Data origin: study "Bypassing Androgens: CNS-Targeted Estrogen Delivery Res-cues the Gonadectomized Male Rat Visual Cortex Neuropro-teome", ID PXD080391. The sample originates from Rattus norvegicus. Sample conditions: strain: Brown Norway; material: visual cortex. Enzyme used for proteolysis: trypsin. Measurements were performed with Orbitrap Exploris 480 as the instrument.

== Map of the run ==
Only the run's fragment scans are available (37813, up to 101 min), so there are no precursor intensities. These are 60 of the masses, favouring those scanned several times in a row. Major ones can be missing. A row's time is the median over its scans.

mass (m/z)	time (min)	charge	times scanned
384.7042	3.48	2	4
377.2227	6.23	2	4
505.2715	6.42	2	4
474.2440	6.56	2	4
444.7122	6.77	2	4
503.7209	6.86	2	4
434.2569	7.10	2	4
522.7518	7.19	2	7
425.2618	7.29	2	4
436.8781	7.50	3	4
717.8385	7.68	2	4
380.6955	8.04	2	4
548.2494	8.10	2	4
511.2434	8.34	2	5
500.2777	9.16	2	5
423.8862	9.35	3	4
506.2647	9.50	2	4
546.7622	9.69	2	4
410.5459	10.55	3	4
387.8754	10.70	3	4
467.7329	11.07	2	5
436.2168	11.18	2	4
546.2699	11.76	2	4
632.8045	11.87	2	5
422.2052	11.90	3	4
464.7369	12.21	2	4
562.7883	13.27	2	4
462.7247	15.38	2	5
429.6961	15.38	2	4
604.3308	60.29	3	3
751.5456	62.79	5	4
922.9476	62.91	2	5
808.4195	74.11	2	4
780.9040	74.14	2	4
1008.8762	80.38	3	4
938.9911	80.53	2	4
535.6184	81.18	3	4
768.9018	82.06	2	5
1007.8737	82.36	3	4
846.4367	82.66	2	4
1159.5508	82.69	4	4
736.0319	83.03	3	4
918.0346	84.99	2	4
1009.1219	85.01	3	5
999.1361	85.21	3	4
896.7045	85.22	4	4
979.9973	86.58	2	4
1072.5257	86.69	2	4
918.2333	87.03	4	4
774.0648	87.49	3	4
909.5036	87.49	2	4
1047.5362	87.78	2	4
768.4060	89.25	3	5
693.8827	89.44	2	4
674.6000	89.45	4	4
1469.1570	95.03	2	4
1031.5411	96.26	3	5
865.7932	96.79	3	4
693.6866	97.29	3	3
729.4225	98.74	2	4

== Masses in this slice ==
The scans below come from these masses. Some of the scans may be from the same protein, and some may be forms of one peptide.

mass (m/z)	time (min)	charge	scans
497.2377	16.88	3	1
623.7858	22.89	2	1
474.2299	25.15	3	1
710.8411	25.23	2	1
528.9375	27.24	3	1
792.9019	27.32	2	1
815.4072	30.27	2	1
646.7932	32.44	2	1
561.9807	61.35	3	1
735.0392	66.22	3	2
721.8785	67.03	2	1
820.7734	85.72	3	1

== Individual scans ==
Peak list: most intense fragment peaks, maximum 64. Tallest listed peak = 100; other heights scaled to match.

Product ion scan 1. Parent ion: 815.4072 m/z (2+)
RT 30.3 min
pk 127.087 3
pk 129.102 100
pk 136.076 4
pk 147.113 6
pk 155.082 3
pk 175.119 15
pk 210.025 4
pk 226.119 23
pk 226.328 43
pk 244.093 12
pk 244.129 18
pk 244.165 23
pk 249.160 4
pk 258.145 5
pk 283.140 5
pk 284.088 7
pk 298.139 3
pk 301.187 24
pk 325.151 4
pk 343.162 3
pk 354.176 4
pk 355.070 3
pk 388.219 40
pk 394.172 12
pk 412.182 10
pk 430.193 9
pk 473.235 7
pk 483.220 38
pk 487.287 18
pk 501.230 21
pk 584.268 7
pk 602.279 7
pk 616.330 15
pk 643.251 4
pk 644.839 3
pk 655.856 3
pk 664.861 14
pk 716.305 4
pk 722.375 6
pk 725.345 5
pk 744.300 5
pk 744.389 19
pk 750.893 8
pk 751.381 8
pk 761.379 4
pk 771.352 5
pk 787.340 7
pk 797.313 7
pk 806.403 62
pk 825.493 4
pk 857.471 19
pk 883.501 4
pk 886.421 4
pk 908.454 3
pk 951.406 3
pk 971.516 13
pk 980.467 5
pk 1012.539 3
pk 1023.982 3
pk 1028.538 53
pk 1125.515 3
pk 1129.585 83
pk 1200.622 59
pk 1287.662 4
Assigned peaks:
147.113 → y1
244.165 → y2
301.187 → y3
388.219 → y4
487.287 → y5
616.330 → y6
744.389 → y7
857.471 → y8
971.516 → y9
1028.538 → y10
1129.585 → y11
1200.622 → y12
664.861 → y13^2
722.375 → y14^2
750.893 → y15^2
430.193 → b4
501.230 → b5
602.279 → b6
886.421 → b9
129.102 → y1-H2O
655.856 → y13-H2O^2
284.088 → b3-H2O
412.182 → b4-H2O
483.220 → b5-H2O
584.268 → b6-H2O
1125.515 → b11-H2O
473.235 → a5
806.403 → precursor-H2O^2
127.087 → int GP-CO
155.082 → int GP
244.129 → int DK
Matches:
1. EGDKATGNLQEVSGPK (99%)

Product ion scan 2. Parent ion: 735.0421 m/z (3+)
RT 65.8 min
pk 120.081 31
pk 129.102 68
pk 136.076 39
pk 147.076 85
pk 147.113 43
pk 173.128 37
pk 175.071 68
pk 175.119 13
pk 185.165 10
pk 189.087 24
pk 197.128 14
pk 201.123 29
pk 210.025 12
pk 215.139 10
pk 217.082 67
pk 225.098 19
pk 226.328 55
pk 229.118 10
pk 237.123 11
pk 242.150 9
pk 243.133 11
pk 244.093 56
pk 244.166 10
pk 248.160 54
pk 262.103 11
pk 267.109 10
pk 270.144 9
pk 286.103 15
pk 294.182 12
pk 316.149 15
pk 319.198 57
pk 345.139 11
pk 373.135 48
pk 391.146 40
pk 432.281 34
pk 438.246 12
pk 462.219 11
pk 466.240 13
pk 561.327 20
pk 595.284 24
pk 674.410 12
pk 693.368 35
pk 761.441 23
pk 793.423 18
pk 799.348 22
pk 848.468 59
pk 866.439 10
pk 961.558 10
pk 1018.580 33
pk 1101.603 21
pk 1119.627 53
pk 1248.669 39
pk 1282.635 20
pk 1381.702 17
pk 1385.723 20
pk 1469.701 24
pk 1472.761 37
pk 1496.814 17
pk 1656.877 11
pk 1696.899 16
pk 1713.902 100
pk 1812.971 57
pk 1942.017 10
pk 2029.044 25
Assigned peaks:
147.113 → y1
248.160 → y2
319.198 → y3
432.281 → y4
561.327 → y5
674.410 → y6
761.441 → y7
848.468 → y8
961.558 → y9
1018.580 → y10
1119.627 → y11
1248.669 → y12
1385.723 → y13
693.368 → y13^2
1472.761 → y14
793.423 → y15^2
1656.877 → y16
1713.902 → y17
1812.971 → y18
1942.017 → y19
2029.044 → y20
175.071 → b2
262.103 → b3
391.146 → b4
129.102 → y1-H2O
244.093 → b3-H2O
373.135 → b4-H2O
147.076 → a2
173.128 → int LS-CO
189.087 → int SE-CO
201.123 → int LS
215.139 → int LE-CO
217.082 → int SE
225.098 → int SH
229.118 → int EV
242.150 → int GAL
243.133 → int LE
267.109 → int HE
316.149 → int SEV
Matches:
1. SSSEVGALSHETGLSSLEIATK (99%)

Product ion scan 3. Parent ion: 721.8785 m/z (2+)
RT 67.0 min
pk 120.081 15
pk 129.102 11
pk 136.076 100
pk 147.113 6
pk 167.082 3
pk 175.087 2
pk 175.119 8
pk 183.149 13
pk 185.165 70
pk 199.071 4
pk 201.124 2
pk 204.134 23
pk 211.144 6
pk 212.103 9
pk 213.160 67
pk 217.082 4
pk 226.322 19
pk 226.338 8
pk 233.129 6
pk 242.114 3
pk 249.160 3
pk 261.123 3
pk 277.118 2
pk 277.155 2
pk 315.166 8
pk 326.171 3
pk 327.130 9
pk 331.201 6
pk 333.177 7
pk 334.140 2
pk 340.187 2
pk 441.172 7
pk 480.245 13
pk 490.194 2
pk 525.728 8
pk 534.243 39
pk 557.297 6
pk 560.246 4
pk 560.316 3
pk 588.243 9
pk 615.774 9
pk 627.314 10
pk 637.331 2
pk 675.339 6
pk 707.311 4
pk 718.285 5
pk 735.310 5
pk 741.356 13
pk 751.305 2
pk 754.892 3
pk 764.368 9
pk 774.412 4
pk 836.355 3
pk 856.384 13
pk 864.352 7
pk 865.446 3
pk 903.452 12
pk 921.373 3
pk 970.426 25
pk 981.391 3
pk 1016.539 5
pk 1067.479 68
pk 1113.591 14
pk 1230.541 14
Assigned peaks:
175.119 → y1
560.316 → y5
675.339 → y6
774.412 → y7
903.452 → y8
1016.539 → y9
1113.591 → y10
557.297 → y10^2
217.082 → b2
199.071 → b2-H2O
Matches:
1. ESLPIEVDQLSGR (90%)
Probably mixed in: VLYPNDNFFEGK (2+), giving y1 147.113, y2 204.134, b2 213.160, y3 333.177, y4 480.245, y5 627.314, y6 741.356, y7 856.384, y8 970.426, y9 1067.479, y10 1230.541

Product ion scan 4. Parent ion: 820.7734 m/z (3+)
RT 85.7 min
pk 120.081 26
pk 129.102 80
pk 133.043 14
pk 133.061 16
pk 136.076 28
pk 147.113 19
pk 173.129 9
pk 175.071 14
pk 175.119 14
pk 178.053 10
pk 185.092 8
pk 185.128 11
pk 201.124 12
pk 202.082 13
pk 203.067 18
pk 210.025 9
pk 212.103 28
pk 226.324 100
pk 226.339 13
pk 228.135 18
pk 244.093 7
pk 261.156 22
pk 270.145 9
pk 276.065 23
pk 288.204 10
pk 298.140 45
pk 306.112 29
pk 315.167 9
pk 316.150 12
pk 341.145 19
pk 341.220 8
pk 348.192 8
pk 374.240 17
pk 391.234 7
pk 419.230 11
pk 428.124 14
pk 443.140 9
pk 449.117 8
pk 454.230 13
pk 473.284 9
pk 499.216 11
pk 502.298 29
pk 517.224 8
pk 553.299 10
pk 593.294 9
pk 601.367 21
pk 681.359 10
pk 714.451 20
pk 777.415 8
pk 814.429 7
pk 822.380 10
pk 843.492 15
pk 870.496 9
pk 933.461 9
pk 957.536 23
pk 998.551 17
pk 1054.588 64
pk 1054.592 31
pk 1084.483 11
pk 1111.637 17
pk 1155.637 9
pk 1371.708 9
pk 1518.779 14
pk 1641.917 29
Assigned peaks:
147.113 → y1
261.156 → y2
374.240 → y3
502.298 → y4
601.367 → y5
714.451 → y6
843.492 → y7
957.536 → y8
1054.588 → y9
1155.637 → y10
1371.708 → y12
1518.779 → y13
203.067 → b2
316.150 → b3
517.224 → b5
814.429 → b8
129.102 → y1-H2O
298.140 → b3-H2O
499.216 → b5-H2O
175.071 → a2
315.167 → int SLN
341.145 → int PNE
341.220 → int LVQ
454.230 → int PNEL
553.299 → int PNELV
681.359 → int PNELVQ
120.081 → immonium F
Matches:
1. DSLNSIALKFDTTPNELVQLNK (99%)

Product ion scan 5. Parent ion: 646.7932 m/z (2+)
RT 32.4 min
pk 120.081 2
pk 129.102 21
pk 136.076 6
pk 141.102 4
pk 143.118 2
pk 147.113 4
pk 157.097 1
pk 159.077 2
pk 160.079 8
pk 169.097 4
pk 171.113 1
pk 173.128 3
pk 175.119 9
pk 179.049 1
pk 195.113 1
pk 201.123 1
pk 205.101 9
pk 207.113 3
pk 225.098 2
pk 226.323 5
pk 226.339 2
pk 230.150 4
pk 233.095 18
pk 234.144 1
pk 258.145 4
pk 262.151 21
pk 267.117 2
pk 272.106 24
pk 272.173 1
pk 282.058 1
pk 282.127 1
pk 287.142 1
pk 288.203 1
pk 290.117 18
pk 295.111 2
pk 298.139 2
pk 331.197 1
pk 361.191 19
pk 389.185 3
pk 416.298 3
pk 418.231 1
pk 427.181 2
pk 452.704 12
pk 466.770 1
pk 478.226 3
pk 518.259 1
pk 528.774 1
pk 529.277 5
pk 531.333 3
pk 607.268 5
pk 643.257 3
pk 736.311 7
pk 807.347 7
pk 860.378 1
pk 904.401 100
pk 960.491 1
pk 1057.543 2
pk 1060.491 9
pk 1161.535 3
Assigned peaks:
175.119 → y1
262.151 → y2
478.226 → y4
607.268 → y5
736.311 → y6
807.347 → y7
904.401 → y8
452.704 → y8^2
1060.491 → y10
1161.535 → y11
233.095 → b2
290.117 → b3
389.185 → b4
272.106 → b3-H2O
205.101 → a2
361.191 → a4
129.102 → int GV-CO
141.102 → int PA-CO
157.097 → int GV
159.077 → int TG
169.097 → int PA
258.145 → int TGV
298.139 → int PAE
427.181 → int PAEE
643.257 → int PAEETD
Matches:
1. MTGVPAEETDSR (99%)

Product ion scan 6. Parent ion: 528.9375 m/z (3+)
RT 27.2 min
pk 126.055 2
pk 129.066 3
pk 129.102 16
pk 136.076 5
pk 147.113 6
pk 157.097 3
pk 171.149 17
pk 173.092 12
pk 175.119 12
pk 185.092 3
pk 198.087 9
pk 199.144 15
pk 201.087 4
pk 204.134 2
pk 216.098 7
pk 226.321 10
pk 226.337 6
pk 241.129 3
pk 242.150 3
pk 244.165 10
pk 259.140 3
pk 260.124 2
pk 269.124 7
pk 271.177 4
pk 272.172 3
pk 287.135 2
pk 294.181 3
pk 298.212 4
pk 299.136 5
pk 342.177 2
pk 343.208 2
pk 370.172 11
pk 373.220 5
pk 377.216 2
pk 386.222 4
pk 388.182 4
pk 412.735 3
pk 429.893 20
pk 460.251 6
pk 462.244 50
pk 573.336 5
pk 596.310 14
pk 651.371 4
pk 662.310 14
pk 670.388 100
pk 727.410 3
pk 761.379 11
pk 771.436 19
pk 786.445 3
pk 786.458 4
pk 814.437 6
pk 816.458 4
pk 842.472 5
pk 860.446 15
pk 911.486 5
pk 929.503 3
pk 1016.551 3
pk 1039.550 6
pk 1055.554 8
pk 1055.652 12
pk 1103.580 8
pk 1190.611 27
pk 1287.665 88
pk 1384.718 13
Assigned peaks:
175.119 → y1
343.208 → y3
786.458 → y7
1016.551 → y9
1103.580 → y10
1190.611 → y11
1287.665 → y12
429.893 → y12^3
1384.718 → y13
462.244 → y13^3
201.087 → b2
173.092 → a2
Matches:
1. EAPPSSTESSIRPAR (99%)
Probably mixed in: VVVVGDQSAGK (2+), giving y1 147.113, b2 199.144, y2 204.134, b3 298.212, y7 662.310, y8 761.379, y9 860.446

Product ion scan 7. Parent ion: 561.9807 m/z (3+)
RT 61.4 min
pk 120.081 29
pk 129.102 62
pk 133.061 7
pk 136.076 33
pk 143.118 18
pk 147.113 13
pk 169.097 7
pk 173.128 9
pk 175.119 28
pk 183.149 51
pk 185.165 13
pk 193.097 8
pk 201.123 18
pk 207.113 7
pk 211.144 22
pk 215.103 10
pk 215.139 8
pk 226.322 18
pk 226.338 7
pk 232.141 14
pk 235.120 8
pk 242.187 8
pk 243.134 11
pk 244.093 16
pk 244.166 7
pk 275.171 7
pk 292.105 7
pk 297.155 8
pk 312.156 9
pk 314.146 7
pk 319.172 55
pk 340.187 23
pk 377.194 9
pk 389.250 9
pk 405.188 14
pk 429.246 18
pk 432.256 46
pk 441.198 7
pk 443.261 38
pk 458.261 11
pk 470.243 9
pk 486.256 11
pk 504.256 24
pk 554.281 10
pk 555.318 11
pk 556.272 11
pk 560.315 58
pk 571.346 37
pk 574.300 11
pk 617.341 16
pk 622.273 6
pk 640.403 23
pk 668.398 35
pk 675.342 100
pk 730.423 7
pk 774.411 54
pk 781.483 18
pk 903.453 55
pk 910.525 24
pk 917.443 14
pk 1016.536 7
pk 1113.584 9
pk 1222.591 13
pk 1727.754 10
Against scan 3, the neutral mass is about 241.18 Da heavier. Recurring here: that scan's y1, y5, y6, y7, y8, y9 and y10. Moved by the same mass: that scan's b2 to 458.261 (b4 here).
Assigned peaks:
175.119 → y1
232.141 → y2
319.172 → y3
432.256 → y4
560.315 → y5
675.342 → y6
774.411 → y7
903.453 → y8
1016.536 → y9
1113.584 → y10
242.187 → b2
458.261 → b4
571.346 → b5
668.398 → b6
781.483 → b7
910.525 → b8
640.403 → a6
173.128 → int SL-CO
183.149 → int LP-CO
201.123 → int SL
211.144 → int LP
215.103 → int VD
215.139 → int IE-CO
243.134 → int IE
244.093 → int DQ
340.187 → int PIE
554.281 → int PIEVD
Matches:
1. LKESLPIEVDQLSGR (99%)

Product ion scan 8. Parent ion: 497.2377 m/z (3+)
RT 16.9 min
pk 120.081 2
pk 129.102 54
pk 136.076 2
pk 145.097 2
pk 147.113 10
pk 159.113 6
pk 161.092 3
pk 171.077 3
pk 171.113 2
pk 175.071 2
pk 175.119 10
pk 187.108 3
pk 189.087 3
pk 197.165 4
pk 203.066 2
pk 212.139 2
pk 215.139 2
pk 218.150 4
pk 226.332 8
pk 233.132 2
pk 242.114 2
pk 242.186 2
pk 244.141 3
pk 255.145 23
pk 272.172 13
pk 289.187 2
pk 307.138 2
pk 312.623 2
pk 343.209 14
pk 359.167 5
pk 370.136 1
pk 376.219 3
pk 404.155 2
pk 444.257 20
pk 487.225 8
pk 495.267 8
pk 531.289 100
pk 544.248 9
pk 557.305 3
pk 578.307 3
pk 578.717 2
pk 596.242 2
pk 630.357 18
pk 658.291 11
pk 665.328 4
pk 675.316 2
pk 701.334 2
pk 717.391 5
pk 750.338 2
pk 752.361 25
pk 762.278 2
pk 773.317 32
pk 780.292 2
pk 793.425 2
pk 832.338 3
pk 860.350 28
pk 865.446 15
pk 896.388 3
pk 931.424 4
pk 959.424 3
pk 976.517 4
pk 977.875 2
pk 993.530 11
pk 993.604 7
Assigned peaks:
175.119 → y1
272.172 → y2
343.209 → y3
444.257 → y4
531.289 → y5
630.357 → y6
717.391 → y7
244.141 → b2
359.167 → b3
487.225 → b4
544.248 → b5
658.291 → b6
773.317 → b7
860.350 → b8
959.424 → b9
255.145 → y2-NH3
931.424 → a9
159.113 → int SV-CO
161.092 → int ST-CO
171.077 → int ST-H2O
175.071 → int DS-CO
187.108 → int SV
189.087 → int ST
203.066 → int DS
Matches:
1. SRDQGNDSVSTAPR (99%)
Probably mixed in: KLSSAMSAAK (2+), giving y1 147.113, y2 218.150, b2 242.186, y3 289.187, y4 376.219, y7 665.328, y8 752.361, y9 865.446

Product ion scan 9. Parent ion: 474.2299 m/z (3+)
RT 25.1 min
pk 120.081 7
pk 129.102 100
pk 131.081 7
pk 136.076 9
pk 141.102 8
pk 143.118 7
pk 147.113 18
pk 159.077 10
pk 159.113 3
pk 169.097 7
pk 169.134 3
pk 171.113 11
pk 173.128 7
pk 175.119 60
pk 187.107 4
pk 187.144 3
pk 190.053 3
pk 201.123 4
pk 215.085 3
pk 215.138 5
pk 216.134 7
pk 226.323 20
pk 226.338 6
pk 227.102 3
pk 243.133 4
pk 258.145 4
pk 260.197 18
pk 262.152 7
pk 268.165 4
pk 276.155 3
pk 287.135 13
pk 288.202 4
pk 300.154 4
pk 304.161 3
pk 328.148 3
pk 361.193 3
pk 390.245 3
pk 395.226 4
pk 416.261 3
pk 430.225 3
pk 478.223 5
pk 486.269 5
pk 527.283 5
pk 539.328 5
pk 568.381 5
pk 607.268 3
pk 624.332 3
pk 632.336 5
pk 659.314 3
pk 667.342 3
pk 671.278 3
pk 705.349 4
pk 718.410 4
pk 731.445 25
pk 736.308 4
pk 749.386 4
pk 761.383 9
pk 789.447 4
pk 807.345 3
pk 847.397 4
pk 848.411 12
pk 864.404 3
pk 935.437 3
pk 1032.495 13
Compared with scan 5, the neutral mass is about 128.10 Da heavier. Recurring here: that scan's y1, y2, y4, y5, y6 and y7. Shifted by that mass: scan 5's b2 to 361.193 (b3 here).
Assigned peaks:
175.119 → y1
262.152 → y2
478.223 → y4
607.268 → y5
736.308 → y6
807.345 → y7
361.193 → b3
Matches:
1. KMTGVPAEETDSR (99%)
Probably mixed in: VSETDIQR (2+), giving b2 187.107, y3 416.261, y5 632.336, y6 761.383, y7 848.411

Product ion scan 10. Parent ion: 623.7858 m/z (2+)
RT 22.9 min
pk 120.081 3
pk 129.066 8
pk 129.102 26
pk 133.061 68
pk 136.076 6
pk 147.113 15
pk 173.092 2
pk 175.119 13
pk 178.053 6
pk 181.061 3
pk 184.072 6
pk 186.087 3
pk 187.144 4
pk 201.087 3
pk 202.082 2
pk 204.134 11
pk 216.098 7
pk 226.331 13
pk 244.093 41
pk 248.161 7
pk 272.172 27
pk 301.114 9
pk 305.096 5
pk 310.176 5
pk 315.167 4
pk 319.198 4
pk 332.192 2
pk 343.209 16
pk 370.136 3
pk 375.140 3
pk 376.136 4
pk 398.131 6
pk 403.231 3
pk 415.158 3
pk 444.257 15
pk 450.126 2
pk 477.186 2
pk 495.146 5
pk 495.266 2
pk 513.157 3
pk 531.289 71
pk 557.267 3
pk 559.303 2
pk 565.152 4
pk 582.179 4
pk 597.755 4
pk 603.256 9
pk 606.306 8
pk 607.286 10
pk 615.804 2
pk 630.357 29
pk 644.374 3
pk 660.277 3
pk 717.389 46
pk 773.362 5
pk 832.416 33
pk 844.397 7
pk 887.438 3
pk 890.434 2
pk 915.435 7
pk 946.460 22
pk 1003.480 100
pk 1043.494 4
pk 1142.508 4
Compared with scan 8, the neutral mass is about 243.13 Da lighter. Shared peaks include that scan's y1, y2, y3, y4, y5, y6 and y7. Shifted by that mass: scan 8's b4 to 244.093 (b2 here), b5 to 301.114 (b3 here), b6 to 415.158 (b4 here).
Assigned peaks:
175.119 → y1
272.172 → y2
343.209 → y3
444.257 → y4
531.289 → y5
630.357 → y6
717.389 → y7
832.416 → y8
946.460 → y9
1003.480 → y10
244.093 → b2
301.114 → b3
415.158 → b4
557.267 → y11-H2O^2
398.131 → b4-NH3
513.157 → b5-NH3
216.098 → a2
173.092 → int TA
186.087 → int QG
Matches:
1. DQGNDSVSTAPR (99%)

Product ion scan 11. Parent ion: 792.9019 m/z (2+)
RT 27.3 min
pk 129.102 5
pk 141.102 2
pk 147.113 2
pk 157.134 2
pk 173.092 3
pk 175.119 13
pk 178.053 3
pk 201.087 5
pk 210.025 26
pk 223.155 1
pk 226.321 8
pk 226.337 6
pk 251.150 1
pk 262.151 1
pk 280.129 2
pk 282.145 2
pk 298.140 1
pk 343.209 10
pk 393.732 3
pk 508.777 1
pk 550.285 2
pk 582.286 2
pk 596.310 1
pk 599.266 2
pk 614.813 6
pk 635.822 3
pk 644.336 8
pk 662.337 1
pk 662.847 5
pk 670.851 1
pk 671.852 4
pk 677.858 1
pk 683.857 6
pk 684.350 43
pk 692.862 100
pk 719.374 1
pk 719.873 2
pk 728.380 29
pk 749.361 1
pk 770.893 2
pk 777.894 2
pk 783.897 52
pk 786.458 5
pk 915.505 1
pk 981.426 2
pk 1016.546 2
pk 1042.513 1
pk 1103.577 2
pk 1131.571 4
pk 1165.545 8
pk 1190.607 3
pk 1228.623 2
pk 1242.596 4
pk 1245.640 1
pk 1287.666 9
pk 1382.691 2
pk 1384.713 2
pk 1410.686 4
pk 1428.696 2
Same neutral mass as scan 6, at another charge and at about the same time. Recurring here: scan 6's y1, y3, y7, y9, y10, y11, y12 and y13.
Assigned peaks:
175.119 → y1
343.209 → y3
786.458 → y7
393.732 → y7^2
915.505 → y8
1016.546 → y9
508.777 → y9^2
1103.577 → y10
1190.607 → y11
1287.666 → y12
644.336 → y12^2
1384.713 → y13
692.862 → y13^2
728.380 → y14^2
201.087 → b2
298.140 → b3
1242.596 → b12
1410.686 → b14
635.822 → y12-NH3^2
683.857 → y13-H2O^2
684.350 → y13-NH3^2
719.374 → y14-H2O^2
719.873 → y14-NH3^2
280.129 → b3-H2O
173.092 → a2
1382.691 → a14
783.897 → precursor-H2O^2
282.145 → int PPS
599.266 → int PPSSTE
Matches:
1. EAPPSSTESSIRPAR (99%)

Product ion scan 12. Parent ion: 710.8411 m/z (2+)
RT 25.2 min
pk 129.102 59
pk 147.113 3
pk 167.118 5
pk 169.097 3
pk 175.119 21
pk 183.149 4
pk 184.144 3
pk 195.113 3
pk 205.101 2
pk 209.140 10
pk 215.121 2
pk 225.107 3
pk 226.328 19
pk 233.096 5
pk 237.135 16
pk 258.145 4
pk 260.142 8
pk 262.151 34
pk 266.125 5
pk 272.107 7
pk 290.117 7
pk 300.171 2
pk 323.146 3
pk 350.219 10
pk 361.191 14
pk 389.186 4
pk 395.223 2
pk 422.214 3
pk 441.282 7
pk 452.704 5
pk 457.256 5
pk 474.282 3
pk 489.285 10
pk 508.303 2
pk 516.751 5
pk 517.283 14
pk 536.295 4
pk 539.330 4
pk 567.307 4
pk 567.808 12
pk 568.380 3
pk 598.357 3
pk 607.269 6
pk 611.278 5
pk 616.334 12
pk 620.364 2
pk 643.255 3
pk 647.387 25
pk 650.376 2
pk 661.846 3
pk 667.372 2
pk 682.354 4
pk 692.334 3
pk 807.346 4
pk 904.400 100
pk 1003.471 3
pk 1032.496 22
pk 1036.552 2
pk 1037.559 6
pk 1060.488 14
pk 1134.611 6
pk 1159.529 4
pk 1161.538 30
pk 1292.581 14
Same neutral mass as scan 9, in a different charge state and at about the same time. Shared peaks include that scan's b3, y1, y2, y5 and y7.
Assigned peaks:
175.119 → y1
262.151 → y2
607.269 → y5
807.346 → y7
904.400 → y8
452.704 → y8^2
1003.471 → y9
1060.488 → y10
1161.538 → y11
1292.581 → y12
260.142 → b2
361.191 → b3
517.283 → b5
1159.529 → b11
489.285 → a5
169.097 → int PA
205.101 → int MT-CO
233.096 → int MT
258.145 → int TGV
272.107 → int MTG-H2O
290.117 → int MTG
389.186 → int MTGV
643.255 → int PAEETD
Matches:
1. KMTGVPAEETDSR (99%)

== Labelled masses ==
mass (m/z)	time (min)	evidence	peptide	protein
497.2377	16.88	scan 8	SRDQGNDSVSTAPR	Oxr1
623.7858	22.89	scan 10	DQGNDSVSTAPR	Oxr1
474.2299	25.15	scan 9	KMTGVPAEETDSR	Oxr1
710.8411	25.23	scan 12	KMTGVPAEETDSR	Oxr1
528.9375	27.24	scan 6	EAPPSSTESSIRPAR	Oxr1
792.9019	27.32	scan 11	EAPPSSTESSIRPAR	Oxr1
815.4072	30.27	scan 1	EGDKATGNLQEVSGPK	Oxr1
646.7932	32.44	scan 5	MTGVPAEETDSR	Oxr1
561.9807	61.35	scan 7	LKESLPIEVDQLSGR	Oxr1
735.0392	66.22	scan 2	SSSEVGALSHETGLSSLEIATK	Oxr1
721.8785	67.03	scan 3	ESLPIEVDQLSGR	Oxr1
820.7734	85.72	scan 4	DSLNSIALKFDTTPNELVQLNK	Oxr1

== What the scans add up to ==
- Scans 1, 2, 3, 4, 5, 6, 7, 8, 9, 10, 11 and 12: 10 peptides of Oxidation resistance protein 1 (Oxr1, Q4V8B0). These scans cover residues 99-120, 177-191, 275-289, 296-322 and 394-431 of its 839 residues.